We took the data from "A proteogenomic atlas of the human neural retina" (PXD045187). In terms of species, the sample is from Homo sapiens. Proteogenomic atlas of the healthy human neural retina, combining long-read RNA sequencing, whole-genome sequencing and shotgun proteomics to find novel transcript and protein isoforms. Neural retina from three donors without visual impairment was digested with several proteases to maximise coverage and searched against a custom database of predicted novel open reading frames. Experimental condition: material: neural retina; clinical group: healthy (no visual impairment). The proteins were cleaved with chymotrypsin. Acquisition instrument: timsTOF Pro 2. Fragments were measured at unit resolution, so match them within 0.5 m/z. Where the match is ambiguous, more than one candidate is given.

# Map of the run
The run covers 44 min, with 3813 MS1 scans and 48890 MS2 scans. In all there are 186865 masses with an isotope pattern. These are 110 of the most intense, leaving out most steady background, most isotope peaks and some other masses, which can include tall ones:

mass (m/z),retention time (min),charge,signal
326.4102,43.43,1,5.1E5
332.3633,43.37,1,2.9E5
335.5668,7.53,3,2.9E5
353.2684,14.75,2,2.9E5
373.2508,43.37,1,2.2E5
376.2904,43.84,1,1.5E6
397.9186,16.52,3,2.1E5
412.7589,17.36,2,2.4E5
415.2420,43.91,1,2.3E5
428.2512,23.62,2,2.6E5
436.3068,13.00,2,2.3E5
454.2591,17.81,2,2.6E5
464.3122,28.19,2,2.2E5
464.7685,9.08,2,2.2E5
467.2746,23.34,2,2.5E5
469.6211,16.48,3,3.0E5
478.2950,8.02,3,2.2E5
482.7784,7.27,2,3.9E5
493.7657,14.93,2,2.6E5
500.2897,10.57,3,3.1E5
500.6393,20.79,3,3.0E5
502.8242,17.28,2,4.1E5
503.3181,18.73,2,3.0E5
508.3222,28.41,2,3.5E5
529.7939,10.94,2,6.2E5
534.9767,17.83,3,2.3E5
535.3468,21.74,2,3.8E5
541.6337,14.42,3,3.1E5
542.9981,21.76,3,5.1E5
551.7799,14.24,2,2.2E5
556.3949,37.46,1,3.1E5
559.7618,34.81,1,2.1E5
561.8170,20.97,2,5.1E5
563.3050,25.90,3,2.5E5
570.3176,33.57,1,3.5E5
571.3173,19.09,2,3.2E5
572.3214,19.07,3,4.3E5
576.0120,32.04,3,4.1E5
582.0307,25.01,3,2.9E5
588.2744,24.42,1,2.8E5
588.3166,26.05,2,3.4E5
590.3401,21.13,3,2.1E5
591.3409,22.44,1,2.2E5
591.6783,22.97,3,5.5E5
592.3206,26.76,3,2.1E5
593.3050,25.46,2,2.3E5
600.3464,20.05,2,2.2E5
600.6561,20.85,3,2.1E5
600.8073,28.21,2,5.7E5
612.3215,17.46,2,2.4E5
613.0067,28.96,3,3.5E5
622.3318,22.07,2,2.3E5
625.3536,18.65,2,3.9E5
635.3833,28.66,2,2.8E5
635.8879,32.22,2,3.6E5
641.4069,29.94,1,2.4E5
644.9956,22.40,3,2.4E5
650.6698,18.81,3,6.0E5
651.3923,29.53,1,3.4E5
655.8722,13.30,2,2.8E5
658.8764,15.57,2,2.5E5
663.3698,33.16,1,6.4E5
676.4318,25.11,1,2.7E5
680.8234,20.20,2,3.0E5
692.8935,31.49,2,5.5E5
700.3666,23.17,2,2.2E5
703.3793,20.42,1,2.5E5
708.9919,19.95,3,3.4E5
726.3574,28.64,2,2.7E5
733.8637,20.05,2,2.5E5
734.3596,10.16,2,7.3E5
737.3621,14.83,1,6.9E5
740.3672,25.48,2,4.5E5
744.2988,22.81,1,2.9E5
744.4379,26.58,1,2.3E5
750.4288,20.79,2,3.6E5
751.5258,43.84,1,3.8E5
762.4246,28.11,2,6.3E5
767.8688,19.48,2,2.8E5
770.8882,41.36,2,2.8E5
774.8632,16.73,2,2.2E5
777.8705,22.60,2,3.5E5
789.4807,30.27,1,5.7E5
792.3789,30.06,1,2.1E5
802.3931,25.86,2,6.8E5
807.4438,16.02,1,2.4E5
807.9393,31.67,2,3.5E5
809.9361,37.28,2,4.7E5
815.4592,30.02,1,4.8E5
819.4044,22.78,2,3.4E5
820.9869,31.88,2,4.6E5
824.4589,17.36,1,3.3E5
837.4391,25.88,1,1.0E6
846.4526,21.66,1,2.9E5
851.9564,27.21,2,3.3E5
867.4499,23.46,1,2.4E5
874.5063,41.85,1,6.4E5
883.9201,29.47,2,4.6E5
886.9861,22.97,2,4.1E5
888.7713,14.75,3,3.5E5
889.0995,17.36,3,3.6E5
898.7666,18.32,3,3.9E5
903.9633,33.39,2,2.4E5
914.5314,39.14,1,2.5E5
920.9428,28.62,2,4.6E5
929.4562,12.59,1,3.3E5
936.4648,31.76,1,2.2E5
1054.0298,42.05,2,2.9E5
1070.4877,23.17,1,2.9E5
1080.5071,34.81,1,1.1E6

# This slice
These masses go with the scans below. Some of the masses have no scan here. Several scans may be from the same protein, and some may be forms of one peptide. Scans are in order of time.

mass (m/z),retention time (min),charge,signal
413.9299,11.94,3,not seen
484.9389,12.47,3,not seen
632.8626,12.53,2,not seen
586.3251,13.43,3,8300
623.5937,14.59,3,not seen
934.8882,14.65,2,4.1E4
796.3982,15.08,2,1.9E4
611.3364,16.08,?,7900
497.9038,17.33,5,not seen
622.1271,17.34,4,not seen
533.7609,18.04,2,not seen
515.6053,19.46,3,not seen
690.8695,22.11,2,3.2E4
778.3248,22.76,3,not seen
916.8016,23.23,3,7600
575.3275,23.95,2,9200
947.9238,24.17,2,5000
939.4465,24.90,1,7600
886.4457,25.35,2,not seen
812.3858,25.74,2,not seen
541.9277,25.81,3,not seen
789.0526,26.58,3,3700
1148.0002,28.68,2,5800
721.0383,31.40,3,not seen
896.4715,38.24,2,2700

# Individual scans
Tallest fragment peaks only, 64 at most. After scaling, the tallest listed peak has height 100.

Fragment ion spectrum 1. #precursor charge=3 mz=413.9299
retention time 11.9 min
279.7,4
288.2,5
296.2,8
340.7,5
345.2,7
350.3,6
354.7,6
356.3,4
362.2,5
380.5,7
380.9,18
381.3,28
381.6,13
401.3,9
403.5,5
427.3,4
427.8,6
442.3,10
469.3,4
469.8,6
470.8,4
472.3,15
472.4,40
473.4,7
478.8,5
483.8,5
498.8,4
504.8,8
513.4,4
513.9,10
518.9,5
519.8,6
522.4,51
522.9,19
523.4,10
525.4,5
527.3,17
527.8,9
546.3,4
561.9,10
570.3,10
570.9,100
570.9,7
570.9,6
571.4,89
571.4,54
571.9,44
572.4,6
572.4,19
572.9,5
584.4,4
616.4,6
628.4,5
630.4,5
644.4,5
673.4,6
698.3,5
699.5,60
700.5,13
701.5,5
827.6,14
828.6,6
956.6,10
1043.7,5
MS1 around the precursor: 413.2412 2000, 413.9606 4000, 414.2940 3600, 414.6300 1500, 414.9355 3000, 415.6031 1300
Fragment ions: [(570.9, "y10++"), (571.4, "y5"), (699.5, "y6"), (522.4, "y9++"), (472.4, "y4"), (381.3, "y10+++"), (827.6, "y7"), (700.5, "y6 M+1"), (561.9, "y10-H2O++"), (956.6, "y8"), (401.3, "y3"), (473.4, "y4 M+1"), (828.6, "y7 M+1"), (350.3, "y6++"), (288.2, "y2"), (1043.7, "y9"), (478.8, "y8++")]
Candidate: VPSEKKVAIIR
How sure: 99%
Close rivals: none

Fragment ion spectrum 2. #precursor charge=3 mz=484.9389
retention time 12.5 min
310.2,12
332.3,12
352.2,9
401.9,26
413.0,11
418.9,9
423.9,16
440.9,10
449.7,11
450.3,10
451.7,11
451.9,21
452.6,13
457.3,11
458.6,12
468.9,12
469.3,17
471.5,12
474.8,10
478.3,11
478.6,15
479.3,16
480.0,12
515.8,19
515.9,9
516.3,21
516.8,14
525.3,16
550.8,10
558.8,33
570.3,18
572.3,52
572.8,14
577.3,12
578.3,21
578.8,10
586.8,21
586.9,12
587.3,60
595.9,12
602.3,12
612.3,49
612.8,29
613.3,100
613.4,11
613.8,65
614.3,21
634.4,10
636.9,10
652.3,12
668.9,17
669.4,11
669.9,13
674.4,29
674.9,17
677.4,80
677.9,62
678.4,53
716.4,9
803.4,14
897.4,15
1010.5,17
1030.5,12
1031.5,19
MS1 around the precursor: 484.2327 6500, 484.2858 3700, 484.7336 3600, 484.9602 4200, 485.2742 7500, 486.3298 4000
Fragment ions: [(613.3, "b6 or y11++"), (677.4, "y12++"), (572.3, "b11++"), (515.8, "b10++"), (1010.5, "y9"), (897.4, "y8"), (310.2, "y2"), (652.3, "y5"), (1030.5, "b10"), (634.4, "y5-H2O")]
Candidate: VKSKIGSTDNIKY
How sure: 99%
Close rivals: none

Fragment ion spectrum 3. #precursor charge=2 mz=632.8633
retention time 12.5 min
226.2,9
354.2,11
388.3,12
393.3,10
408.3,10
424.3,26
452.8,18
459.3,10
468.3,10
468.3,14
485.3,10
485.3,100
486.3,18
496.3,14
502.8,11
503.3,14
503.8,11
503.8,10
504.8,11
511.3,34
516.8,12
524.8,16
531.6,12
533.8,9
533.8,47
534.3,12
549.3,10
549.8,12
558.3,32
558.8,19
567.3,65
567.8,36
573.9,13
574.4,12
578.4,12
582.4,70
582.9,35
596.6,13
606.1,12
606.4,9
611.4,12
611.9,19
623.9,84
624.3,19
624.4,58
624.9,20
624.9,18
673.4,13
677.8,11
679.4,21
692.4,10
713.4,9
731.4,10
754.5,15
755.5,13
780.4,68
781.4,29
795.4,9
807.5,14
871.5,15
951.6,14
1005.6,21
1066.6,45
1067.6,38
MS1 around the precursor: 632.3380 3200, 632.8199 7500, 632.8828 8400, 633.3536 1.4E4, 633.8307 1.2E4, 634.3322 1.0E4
Fragment ions: [(485.3, "y4"), (623.9, "parent-H2O++"), (582.4, "y11++"), (780.4, "b8"), (567.3, "b11++"), (533.8, "y10++"), (1066.6, "y10"), (1067.6, "y10 M+1"), (511.3, "b5"), (781.4, "b8 M+1"), (424.3, "b4"), (679.4, "b7"), (1005.6, "b10"), (486.3, "y4 M+1"), (754.5, "y7"), (951.6, "y9-H2O"), (468.3, "y4-NH3"), (388.3, "y3")]
Candidate: TPPKSPATPKQL
How sure: 99%
Close rivals: none

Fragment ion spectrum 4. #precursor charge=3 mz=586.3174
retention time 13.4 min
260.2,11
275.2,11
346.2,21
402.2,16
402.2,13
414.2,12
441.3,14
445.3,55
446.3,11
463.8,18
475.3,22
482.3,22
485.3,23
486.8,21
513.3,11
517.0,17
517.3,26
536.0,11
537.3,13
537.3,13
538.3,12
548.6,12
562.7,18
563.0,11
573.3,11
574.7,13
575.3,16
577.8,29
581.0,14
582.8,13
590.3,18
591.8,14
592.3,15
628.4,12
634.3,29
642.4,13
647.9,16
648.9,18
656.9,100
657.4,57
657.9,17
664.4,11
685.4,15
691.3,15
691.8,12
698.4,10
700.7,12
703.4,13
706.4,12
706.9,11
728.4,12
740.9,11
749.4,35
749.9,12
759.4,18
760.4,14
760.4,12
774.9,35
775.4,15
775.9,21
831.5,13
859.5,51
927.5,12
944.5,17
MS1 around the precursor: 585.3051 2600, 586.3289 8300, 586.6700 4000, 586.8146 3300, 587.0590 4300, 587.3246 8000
Fragment ions: [(656.9, "y13++"), (445.3, "b4"), (774.9, "y15++"), (749.4, "b15++"), (475.3, "y4"), (346.2, "b3"), (590.3, "y5"), (463.8, "b10++"), (685.4, "b14++ or y6-H2O"), (831.5, "y7"), (703.4, "y6"), (706.4, "y14++"), (414.2, "b9++"), (260.2, "y2"), (446.3, "b4 M+1")]
Candidate: AHHVPGGGNVKIDSQKL
How sure: 99%
Close rivals: none

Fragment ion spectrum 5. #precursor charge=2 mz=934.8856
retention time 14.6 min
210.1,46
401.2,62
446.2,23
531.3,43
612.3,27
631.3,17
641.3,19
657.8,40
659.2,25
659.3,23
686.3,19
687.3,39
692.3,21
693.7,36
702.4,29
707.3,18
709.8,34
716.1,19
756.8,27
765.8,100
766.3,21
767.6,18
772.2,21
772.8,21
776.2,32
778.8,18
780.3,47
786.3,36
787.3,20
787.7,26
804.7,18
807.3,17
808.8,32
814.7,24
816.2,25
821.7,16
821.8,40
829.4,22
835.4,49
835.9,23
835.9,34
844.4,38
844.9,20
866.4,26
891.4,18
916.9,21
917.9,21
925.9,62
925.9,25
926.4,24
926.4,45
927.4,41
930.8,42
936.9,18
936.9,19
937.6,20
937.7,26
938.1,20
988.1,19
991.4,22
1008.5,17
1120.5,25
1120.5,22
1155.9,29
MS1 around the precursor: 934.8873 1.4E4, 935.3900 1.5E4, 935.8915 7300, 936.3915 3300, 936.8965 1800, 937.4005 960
Fragment ions: [(401.2, "b3"), (925.9, "parent-H2O++"), (657.8, "b12++"), (844.4, "b16++"), (612.3, "y6"), (659.2, "b5"), (1120.5, "b10"), (991.4, "b9"), (641.3, "b5-H2O"), (716.1, "b6"), (631.3, "a5")]
Candidate: REDEEGAFGEHGSQGTY
How sure: 99%
Close rivals: none

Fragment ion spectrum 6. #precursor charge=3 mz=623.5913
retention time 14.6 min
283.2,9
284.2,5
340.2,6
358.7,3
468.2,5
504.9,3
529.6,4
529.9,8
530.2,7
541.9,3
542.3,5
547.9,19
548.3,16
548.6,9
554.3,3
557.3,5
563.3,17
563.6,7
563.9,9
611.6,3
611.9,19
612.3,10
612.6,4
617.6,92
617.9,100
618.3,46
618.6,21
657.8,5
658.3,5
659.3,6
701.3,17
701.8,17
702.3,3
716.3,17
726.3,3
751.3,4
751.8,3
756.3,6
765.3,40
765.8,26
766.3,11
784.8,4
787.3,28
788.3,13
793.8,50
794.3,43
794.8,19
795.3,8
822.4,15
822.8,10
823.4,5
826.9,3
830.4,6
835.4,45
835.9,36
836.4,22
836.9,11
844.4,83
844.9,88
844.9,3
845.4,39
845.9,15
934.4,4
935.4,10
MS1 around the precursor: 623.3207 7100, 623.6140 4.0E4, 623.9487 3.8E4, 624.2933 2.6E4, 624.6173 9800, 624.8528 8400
The same neutral mass as scan 5, at another charge and at about the same time. Shared peaks include that scan's b5, b6, b12++, b16++ and y6.
Fragment ions: [(617.9, "parent-H2O+++"), (844.4, "b16++"), (793.8, "b15++"), (835.4, "b16-H2O++"), (765.3, "b14++"), (787.3, "b7"), (701.3, "b13++"), (716.3, "b6"), (788.3, "b7 M+1"), (612.3, "y6"), (935.4, "y9"), (283.2, "y2"), (530.2, "b4"), (340.2, "y3"), (659.3, "b5"), (657.8, "b12++"), (934.4, "b8"), (358.7, "b6++"), (541.9, "y10++")]
Candidate: REDEEGAFGEHGSQGTY
How sure: 99%
Close rivals: none

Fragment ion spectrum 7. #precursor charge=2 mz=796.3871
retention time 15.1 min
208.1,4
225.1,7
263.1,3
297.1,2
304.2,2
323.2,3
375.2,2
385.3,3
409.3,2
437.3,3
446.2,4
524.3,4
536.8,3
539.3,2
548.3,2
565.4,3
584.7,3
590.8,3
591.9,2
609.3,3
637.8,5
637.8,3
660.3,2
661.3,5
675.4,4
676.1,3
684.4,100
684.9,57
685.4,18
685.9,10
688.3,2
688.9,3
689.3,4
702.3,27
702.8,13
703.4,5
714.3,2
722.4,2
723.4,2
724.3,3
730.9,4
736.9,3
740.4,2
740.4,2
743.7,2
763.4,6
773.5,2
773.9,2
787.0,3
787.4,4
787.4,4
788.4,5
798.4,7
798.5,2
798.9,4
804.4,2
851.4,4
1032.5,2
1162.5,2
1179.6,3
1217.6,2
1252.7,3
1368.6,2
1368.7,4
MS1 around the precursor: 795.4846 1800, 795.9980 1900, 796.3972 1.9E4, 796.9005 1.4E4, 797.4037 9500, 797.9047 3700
Fragment ions: [(684.4, "y14++"), (702.3, "b14++"), (225.1, "b2"), (661.3, "b6"), (446.2, "y5"), (1252.7, "y13-H2O"), (1032.5, "b9"), (375.2, "y4"), (688.3, "y8"), (548.3, "b5"), (1217.6, "b12"), (304.2, "b3-H2O")]
Candidate: SHPPEIKDQGGAGEGL
How sure: 99%
Close rivals: none

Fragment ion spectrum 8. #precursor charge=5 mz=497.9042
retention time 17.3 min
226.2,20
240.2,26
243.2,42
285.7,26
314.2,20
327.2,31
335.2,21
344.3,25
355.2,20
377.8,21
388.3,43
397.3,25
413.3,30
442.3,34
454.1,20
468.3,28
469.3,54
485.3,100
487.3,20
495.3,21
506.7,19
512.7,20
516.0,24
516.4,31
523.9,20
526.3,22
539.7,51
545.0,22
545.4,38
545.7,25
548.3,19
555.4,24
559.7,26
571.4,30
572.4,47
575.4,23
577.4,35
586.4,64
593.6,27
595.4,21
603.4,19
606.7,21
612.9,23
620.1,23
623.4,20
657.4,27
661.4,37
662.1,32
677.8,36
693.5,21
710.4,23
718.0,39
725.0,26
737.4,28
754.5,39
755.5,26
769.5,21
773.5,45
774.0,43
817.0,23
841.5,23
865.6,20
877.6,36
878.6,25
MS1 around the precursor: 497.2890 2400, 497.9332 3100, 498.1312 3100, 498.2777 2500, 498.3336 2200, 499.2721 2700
Compared with scan 3, the neutral mass is about 1220.77 Da heavier. Recurring here: that scan's y3, y4 and y7.
Fragment ions: [(485.3, "y4"), (586.4, "y5"), (388.3, "y3"), (243.2, "y4++ or y2-NH3"), (754.5, "y7"), (662.1, "b12++"), (413.3, "b4"), (737.4, "y7-NH3"), (657.4, "y6"), (710.4, "b13++"), (841.5, "y8"), (377.8, "y7++"), (335.2, "b6++")]
Candidate: VPSEKKVAIIRTPPKSPATPKQL
How sure: 99%
Close rivals: none

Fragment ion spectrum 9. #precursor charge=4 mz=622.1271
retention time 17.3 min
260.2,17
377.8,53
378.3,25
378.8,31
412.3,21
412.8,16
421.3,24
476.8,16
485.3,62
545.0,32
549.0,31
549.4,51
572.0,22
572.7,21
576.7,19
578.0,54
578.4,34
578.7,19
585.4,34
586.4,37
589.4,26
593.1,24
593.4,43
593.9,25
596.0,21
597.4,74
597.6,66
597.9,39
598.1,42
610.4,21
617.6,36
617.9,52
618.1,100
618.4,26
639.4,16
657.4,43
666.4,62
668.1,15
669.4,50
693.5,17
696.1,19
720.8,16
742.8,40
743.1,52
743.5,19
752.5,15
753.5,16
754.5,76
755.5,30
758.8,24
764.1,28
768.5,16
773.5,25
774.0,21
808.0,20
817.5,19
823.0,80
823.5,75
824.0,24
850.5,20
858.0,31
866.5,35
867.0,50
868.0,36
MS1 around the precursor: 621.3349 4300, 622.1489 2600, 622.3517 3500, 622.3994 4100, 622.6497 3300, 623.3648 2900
Same neutral mass as scan 8, at another charge and at about the same time. Shared peaks include that scan's y4, y5, y6 and y7.
Fragment ions: [(823.0, "b15++"), (754.5, "y7"), (485.3, "y4"), (617.9, "parent-H2O++++"), (669.4, "b6"), (657.4, "y6"), (586.4, "y5"), (866.5, "b16++"), (755.5, "y7 M+1"), (764.1, "y21+++"), (421.3, "y8++"), (260.2, "y2"), (768.5, "b7"), (639.4, "y6-H2O"), (476.8, "b9++")]
Candidate: VPSEKKVAIIRTPPKSPATPKQL
How sure: 99%
Close rivals: none

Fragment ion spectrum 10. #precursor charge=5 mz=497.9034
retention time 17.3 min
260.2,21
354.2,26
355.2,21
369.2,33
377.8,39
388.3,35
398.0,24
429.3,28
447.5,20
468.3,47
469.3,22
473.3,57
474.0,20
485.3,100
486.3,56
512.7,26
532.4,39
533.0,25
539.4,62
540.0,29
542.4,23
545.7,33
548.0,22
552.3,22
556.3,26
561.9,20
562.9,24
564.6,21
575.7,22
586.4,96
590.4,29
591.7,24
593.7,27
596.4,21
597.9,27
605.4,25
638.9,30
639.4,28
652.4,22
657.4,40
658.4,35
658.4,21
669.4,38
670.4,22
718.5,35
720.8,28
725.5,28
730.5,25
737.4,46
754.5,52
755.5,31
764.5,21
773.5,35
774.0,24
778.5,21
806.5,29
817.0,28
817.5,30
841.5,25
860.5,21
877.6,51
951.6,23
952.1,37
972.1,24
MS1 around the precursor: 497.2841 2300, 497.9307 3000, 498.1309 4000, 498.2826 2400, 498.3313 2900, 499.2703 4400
Same neutral mass as scan 9, in a different charge state and at about the same time. The peaks in common include scan 9's b6, y2, y4, y5, y6 and y7.
Fragment ions: [(485.3, "y4"), (586.4, "y5"), (754.5, "y7"), (657.4, "y6"), (377.8, "y7++"), (669.4, "b6"), (388.3, "y3"), (755.5, "y7 M+1"), (639.4, "y6-H2O"), (841.5, "y8"), (951.6, "y9-H2O"), (652.4, "b6-NH3"), (260.2, "y2")]
Candidate: VPSEKKVAIIRTPPKSPATPKQL
How sure: 90%
Close rivals: none

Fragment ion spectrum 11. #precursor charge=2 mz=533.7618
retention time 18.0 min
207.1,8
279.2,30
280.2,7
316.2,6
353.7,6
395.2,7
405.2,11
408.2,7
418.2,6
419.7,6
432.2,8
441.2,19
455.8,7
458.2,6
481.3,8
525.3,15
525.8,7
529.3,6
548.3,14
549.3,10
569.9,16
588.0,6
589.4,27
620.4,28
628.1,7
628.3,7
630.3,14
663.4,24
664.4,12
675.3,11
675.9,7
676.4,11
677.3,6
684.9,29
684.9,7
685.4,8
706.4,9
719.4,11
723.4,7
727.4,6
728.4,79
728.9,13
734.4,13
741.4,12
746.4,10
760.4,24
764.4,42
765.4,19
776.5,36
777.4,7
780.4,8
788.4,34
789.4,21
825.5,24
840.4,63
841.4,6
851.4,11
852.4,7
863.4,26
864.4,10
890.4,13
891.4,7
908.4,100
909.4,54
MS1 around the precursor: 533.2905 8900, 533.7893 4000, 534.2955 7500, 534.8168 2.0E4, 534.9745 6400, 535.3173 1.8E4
Fragment ions: [(908.4, "y8"), (909.4, "y8 M+1"), (764.4, "y6"), (788.4, "b8"), (279.2, "y2"), (760.4, "a8"), (663.4, "y5"), (789.4, "b8 M+1"), (765.4, "y6 M+1"), (548.3, "y4"), (890.4, "y8-H2O"), (664.4, "y5 M+1"), (675.3, "b7"), (851.4, "y7"), (746.4, "y6-H2O"), (852.4, "y7 M+1")]
Candidate: SAGSTDRLPY
How sure: 99%
Close rivals: none

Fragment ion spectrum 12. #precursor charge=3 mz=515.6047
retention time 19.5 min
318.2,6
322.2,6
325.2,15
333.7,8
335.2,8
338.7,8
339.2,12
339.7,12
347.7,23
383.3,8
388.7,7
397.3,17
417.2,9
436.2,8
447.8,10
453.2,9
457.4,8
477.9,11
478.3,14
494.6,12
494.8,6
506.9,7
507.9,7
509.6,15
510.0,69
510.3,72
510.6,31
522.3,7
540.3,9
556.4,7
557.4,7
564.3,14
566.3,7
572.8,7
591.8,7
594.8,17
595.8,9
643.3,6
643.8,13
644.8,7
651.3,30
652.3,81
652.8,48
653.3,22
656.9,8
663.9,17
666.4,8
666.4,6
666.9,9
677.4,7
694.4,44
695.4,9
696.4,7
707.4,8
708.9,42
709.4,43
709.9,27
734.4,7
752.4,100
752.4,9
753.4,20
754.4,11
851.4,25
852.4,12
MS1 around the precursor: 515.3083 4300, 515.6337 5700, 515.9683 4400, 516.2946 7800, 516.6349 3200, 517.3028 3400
Fragment ions: [(752.4, "y7"), (652.3, "y12++"), (510.0, "parent-H2O+++"), (694.4, "b6"), (708.9, "y13++"), (651.3, "y6"), (851.4, "y8"), (347.7, "b6++"), (663.9, "b12++"), (594.8, "y11++"), (564.3, "y5"), (852.4, "y8 M+1"), (339.2, "b3-H2O"), (447.8, "b8++"), (453.2, "b4-NH3"), (540.3, "b5-NH3"), (695.4, "b6 M+1"), (707.4, "b13++"), (436.2, "y4"), (677.4, "b6-NH3"), (734.4, "y7-H2O"), (557.4, "b5"), (666.4, "a6"), (494.8, "y9++")]
Candidate: KIDLSHVTSKC[Carbamidomethyl]GSL
How sure: 99%
Close rivals: none

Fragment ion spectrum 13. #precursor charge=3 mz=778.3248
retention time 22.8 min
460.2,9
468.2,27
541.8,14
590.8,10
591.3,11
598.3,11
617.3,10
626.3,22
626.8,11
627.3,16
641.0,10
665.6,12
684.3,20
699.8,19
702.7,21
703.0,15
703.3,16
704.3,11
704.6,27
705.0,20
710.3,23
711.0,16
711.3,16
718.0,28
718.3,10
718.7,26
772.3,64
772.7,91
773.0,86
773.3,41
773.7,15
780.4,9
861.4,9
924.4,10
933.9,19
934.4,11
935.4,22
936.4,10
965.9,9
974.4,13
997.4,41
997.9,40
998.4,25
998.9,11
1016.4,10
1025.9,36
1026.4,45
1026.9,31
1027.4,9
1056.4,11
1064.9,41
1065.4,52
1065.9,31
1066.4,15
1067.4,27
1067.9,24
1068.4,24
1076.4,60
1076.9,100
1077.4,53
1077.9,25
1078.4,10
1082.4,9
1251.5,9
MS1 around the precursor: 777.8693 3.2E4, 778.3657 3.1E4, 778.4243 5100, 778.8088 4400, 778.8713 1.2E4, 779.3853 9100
Relative to scan 6, the neutral mass is about 464.20 Da heavier. Shared peaks include that scan's y9 and y10++. Shifted by that mass, divided by the ion's charge: scan 6's b6++ to 590.8 (b10++ here), b7 to 1251.5 (b11 here), b14++ to 997.4 (b18++ here), b15++ to 1026.4 (b19++ here), b16++ to 1076.9 (b20++ here).
Fragment ions: [(1076.9, "b20++"), (772.7, "parent-H2O+++"), (1065.4, "y19++"), (1026.4, "b19++"), (997.4, "b18++"), (468.2, "y4"), (626.3, "b11++"), (935.4, "y9"), (699.8, "b12++"), (541.8, "y10++"), (590.8, "b10++"), (936.4, "y9 M+1"), (1016.4, "y18++"), (861.4, "b15++ or y8-NH3"), (1082.4, "y10"), (1251.5, "b11")]
Candidate: GFPYREDEEGAFGEHGSQGTY
How sure: 99%
Close rivals: none

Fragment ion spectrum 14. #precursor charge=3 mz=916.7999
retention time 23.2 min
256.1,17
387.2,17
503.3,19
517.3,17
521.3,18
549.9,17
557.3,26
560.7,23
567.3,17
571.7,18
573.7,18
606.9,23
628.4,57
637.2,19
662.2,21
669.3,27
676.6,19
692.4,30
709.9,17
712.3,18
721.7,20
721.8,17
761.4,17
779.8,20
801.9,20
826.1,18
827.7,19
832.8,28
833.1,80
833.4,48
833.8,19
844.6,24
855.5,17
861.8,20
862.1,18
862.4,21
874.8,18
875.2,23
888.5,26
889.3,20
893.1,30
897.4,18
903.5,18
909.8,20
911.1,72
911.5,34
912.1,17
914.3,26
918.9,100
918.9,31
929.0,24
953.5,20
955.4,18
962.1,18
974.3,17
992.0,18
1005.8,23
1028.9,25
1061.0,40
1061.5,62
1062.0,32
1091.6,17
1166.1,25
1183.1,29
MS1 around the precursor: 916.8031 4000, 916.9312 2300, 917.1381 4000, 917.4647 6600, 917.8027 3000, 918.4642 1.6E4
Fragment ions: [(911.1, "parent-H2O+++"), (1061.5, "y20++"), (628.4, "b6"), (833.4, "y16++"), (893.1, "y25+++ or y9"), (669.3, "y13++"), (1005.8, "b19++"), (637.2, "y18+++"), (955.4, "b9"), (897.4, "y17++"), (387.2, "b4"), (567.3, "y5"), (1091.6, "b21++")]
Candidate: APAFLQPDDKKSLQQTSGPATAKDSF
How sure: 90%
Close rivals: none

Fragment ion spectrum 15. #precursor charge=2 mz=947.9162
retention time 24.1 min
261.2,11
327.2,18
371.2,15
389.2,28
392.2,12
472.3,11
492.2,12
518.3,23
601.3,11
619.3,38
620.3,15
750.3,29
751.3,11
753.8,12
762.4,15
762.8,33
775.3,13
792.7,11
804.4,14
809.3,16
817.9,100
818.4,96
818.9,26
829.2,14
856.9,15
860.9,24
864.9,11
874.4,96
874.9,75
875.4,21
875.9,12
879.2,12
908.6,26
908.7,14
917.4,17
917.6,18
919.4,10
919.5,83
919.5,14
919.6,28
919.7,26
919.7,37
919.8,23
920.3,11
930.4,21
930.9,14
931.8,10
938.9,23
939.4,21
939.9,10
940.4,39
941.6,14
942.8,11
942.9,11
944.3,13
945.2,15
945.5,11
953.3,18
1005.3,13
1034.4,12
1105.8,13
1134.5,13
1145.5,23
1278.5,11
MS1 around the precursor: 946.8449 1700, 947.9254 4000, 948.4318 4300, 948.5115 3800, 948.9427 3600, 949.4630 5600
Fragment ions: [(817.9, "b14++"), (874.4, "b15++"), (619.3, "y5"), (750.3, "y6"), (389.2, "y3"), (518.3, "y4"), (1145.5, "b10"), (938.9, "parent-H2O++"), (917.4, "a8"), (620.3, "y5 M+1"), (371.2, "y3-H2O"), (601.3, "y5-H2O"), (261.2, "y2"), (751.3, "y6 M+1")]
Candidate: VDTQDDDRSIMTEQLE
How sure: 90%
Close rivals: none

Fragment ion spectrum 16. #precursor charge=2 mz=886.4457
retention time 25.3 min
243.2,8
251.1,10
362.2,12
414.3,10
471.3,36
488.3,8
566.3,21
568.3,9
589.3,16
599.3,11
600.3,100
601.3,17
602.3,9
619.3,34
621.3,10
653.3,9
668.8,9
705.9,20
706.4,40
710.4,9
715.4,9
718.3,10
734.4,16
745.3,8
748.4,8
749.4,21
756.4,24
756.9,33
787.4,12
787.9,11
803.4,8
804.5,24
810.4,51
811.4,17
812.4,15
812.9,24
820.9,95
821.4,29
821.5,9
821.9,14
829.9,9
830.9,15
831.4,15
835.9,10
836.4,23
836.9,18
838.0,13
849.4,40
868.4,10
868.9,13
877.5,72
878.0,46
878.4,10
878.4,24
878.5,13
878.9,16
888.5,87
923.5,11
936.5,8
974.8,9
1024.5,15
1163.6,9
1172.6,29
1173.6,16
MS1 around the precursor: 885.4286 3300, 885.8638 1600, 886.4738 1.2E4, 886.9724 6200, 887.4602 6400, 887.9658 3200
Fragment ions: [(600.3, "b6"), (820.9, "b15++"), (877.5, "parent-H2O++"), (810.4, "b8"), (849.4, "y7"), (471.3, "b5"), (619.3, "y5"), (1172.6, "y10"), (811.4, "b8 M+1"), (1173.6, "y10 M+1"), (1024.5, "b10"), (831.4, "y7-H2O"), (787.4, "y14++"), (362.2, "y3"), (923.5, "b9"), (835.9, "y15++"), (715.4, "y12++"), (748.4, "y6"), (243.2, "y2-H2O")]
Candidate: TPSGQEPILTEKETEL
How sure: 99%
Close rivals: none

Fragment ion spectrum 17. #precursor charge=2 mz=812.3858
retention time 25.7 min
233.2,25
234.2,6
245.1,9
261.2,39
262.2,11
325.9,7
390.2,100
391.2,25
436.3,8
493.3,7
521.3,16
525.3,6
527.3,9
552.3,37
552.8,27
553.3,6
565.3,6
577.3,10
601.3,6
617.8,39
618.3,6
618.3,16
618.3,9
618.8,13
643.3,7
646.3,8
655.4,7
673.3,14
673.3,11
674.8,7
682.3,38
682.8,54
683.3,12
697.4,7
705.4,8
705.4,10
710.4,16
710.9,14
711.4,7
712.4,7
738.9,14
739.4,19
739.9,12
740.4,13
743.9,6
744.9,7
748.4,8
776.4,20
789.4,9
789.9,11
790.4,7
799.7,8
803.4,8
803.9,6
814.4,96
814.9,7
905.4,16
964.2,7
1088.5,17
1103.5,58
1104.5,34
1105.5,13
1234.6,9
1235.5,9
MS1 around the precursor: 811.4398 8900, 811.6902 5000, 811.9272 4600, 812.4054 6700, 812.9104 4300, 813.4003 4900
Fragment ions: [(390.2, "b3"), (1103.5, "y9"), (261.2, "b2"), (617.8, "y10++"), (682.3, "y11++"), (552.3, "y9++"), (1104.5, "y9 M+1"), (233.2, "a2"), (391.2, "b3 M+1"), (776.4, "y6"), (521.3, "b4"), (905.4, "y7"), (618.3, "b5"), (710.4, "b12++"), (738.9, "y12++"), (673.3, "y11-H2O++"), (705.4, "y5"), (577.3, "y4"), (1234.6, "y10"), (803.4, "parent-H2O++"), (493.3, "a4"), (601.3, "b5-NH3")]
Candidate: FIEMPTEAKKDEW
How sure: 99%
Close rivals: none

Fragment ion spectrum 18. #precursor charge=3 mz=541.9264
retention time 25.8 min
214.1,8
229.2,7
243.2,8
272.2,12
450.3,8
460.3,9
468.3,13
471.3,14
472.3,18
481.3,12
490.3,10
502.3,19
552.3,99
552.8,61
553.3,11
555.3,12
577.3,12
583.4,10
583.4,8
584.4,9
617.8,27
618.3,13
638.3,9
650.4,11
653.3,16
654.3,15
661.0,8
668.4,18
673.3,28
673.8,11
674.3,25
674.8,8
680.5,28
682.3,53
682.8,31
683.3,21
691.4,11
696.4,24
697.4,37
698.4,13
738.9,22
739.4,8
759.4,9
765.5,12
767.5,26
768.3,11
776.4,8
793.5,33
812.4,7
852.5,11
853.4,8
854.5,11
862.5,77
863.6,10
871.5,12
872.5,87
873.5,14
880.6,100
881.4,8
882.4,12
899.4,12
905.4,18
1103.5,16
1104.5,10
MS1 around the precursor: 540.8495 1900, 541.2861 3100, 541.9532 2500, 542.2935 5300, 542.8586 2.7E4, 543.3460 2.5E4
Same neutral mass as scan 17, at another charge and at about the same time. Shared peaks include scan 17's y4, y6, y7, y9, y9++, y10++, y11++ and y12++.
Fragment ions: [(552.3, "y9++"), (682.3, "y11++"), (617.8, "y10++"), (738.9, "y12++"), (905.4, "y7"), (1103.5, "y9"), (618.3, "b5"), (577.3, "y4"), (1104.5, "y9 M+1"), (460.3, "b8++"), (243.2, "b2-H2O"), (776.4, "y6")]
Candidate: FIEMPTEAKKDEW
How sure: 99%
Close rivals: none

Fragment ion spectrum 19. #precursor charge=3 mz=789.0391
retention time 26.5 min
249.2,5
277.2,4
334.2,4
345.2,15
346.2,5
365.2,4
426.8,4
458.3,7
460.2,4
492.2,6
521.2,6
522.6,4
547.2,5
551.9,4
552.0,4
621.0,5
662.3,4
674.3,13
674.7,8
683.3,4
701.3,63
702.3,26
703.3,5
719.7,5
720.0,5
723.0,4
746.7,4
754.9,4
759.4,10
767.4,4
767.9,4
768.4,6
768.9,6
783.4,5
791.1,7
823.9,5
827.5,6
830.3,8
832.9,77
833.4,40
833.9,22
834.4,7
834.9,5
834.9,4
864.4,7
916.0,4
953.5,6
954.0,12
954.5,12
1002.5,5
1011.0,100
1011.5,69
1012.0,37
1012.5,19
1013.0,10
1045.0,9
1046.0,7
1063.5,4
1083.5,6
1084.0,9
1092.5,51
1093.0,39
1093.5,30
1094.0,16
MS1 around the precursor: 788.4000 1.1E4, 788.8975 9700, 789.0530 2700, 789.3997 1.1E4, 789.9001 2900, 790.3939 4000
Fragment ions: [(1011.0, "b19++"), (832.9, "b15++"), (701.3, "y6"), (1092.5, "b20++"), (702.3, "y6 M+1"), (345.2, "y2"), (674.3, "b19+++"), (954.0, "b18++"), (759.4, "b7-H2O or b14-H2O++"), (1045.0, "y19++"), (1084.0, "b20-NH3++ or b20-H2O++"), (830.3, "y7"), (768.4, "b14++"), (249.2, "a2"), (547.2, "y4"), (277.2, "b2"), (460.2, "y3"), (683.3, "y6-H2O")]
Candidate: FETSALKEEATKSIEPGSDYY
How sure: 90%
Close rivals: none

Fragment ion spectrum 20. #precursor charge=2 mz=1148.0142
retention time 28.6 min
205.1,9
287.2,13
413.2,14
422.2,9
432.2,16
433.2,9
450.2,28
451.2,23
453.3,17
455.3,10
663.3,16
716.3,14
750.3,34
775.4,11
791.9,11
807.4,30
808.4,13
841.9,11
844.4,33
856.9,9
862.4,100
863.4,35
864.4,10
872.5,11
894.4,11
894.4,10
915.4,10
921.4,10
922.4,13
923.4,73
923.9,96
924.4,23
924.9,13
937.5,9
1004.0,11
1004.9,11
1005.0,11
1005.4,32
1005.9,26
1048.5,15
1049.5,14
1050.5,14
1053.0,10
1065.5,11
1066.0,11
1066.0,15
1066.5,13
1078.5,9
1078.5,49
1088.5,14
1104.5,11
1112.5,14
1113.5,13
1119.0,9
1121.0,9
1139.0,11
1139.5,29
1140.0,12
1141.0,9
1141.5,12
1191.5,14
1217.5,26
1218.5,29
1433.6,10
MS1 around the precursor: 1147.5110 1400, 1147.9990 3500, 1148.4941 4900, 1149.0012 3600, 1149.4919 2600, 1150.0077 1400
Fragment ions: [(862.4, "b8"), (923.9, "y16++"), (1078.5, "y9"), (863.4, "b8 M+1"), (844.4, "b8-H2O"), (1005.4, "y17++"), (807.4, "y6"), (450.2, "b4"), (1217.5, "b11"), (453.3, "y3"), (432.2, "b4-H2O"), (1048.5, "y18++"), (1088.5, "b10"), (1112.5, "y19++"), (287.2, "b3"), (808.4, "y6 M+1"), (894.4, "y7"), (1139.0, "parent-H2O++"), (1433.6, "y12"), (422.2, "a4")]
Candidate: AQSYPSDLPEEPSSPQERMF
How sure: 99%
Close rivals: none

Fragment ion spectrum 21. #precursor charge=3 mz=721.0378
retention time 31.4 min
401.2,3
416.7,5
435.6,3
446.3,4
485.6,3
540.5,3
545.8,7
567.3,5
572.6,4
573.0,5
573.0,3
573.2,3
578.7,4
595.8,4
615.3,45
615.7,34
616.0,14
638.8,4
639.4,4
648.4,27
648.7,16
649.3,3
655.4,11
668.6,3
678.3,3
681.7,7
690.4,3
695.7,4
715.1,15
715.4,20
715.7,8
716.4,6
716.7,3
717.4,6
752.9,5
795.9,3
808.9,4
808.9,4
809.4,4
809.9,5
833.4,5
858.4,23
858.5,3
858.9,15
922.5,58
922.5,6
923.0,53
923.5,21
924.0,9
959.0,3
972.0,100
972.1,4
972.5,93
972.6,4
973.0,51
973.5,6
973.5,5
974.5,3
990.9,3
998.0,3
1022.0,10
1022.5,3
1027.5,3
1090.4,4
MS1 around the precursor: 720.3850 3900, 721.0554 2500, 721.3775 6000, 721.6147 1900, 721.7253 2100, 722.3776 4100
Fragment ions: [(972.0, "b18++"), (922.5, "b17++"), (615.7, "b17+++"), (715.4, "parent-H2O+++"), (648.7, "b18+++"), (1022.0, "b19++ or y19-H2O++"), (545.8, "y5")]
Candidate: TSADRETAEEVSARIVQVVT
How sure: 90%
Close rivals: none

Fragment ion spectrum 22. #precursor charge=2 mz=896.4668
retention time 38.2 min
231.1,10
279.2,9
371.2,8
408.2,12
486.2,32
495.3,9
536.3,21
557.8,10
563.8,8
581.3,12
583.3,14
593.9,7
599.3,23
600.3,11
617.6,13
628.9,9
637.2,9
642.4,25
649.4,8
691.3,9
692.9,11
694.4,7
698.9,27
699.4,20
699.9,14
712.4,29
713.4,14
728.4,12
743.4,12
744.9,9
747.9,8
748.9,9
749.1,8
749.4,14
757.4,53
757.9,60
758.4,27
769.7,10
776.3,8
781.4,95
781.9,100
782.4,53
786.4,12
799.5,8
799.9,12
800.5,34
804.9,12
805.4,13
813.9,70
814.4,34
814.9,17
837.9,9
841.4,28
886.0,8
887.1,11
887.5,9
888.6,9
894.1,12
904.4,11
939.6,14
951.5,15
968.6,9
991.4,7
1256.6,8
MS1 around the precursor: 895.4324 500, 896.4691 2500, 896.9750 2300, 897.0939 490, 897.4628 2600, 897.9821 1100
Fragment ions: [(781.4, "y14++"), (813.9, "b15++"), (757.4, "b14++"), (486.2, "b5"), (712.4, "b7"), (841.4, "b8"), (599.3, "b6"), (536.3, "y4"), (951.5, "y8"), (713.4, "b7 M+1"), (805.4, "y7-H2O"), (581.3, "b6-H2O"), (408.2, "y3"), (600.3, "b6 M+1"), (231.1, "b2"), (887.5, "parent-H2O++"), (628.9, "b12++"), (279.2, "y2"), (1256.6, "b12"), (649.4, "y5"), (694.4, "b7-H2O")]
Candidate: TEPSALIEKSSIQELF
How sure: 99%
Close rivals: none

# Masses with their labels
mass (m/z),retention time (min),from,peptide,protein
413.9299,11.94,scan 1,VPSEKKVAIIR,MAP2
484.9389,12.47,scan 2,VKSKIGSTDNIKY,MAP2
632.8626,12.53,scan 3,TPPKSPATPKQL,MAP2
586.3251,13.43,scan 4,AHHVPGGGNVKIDSQKL,MAP2
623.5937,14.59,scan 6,REDEEGAFGEHGSQGTY,MAP2
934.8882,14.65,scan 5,REDEEGAFGEHGSQGTY,MAP2
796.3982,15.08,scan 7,SHPPEIKDQGGAGEGL,MAP2
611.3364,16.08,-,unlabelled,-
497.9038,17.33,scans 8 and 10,VPSEKKVAIIRTPPKSPATPKQL,MAP2
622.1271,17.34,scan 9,VPSEKKVAIIRTPPKSPATPKQL,MAP2
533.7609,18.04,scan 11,SAGSTDRLPY,a variant or close relative of MAP2
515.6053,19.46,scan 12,KIDLSHVTSKC[Carbamidomethyl]GSL,MAP2
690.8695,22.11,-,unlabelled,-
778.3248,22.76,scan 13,GFPYREDEEGAFGEHGSQGTY,MAP2
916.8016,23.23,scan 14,APAFLQPDDKKSLQQTSGPATAKDSF,MAP2
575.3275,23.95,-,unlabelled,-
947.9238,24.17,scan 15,VDTQDDDRSIMTEQLE,MAP2
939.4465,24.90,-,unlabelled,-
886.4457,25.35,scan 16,TPSGQEPILTEKETEL,MAP2
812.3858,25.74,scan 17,FIEMPTEAKKDEW,MAP2
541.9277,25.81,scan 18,FIEMPTEAKKDEW,MAP2
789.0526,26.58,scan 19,FETSALKEEATKSIEPGSDYY,MAP2
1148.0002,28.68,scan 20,AQSYPSDLPEEPSSPQERMF,MAP2
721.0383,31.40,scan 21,TSADRETAEEVSARIVQVVT,MAP2
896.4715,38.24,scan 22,TEPSALIEKSSIQELF,MAP2

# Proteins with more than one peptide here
- Scans 1, 2, 3, 4, 5, 6, 7, 8, 9, 10, 11, 12, 13, 14, 15, 16, 17, 18, 19, 20, 21 and 22: 18 peptides of Microtubule-associated protein 2 (MAP2, P11137) or of its close relatives.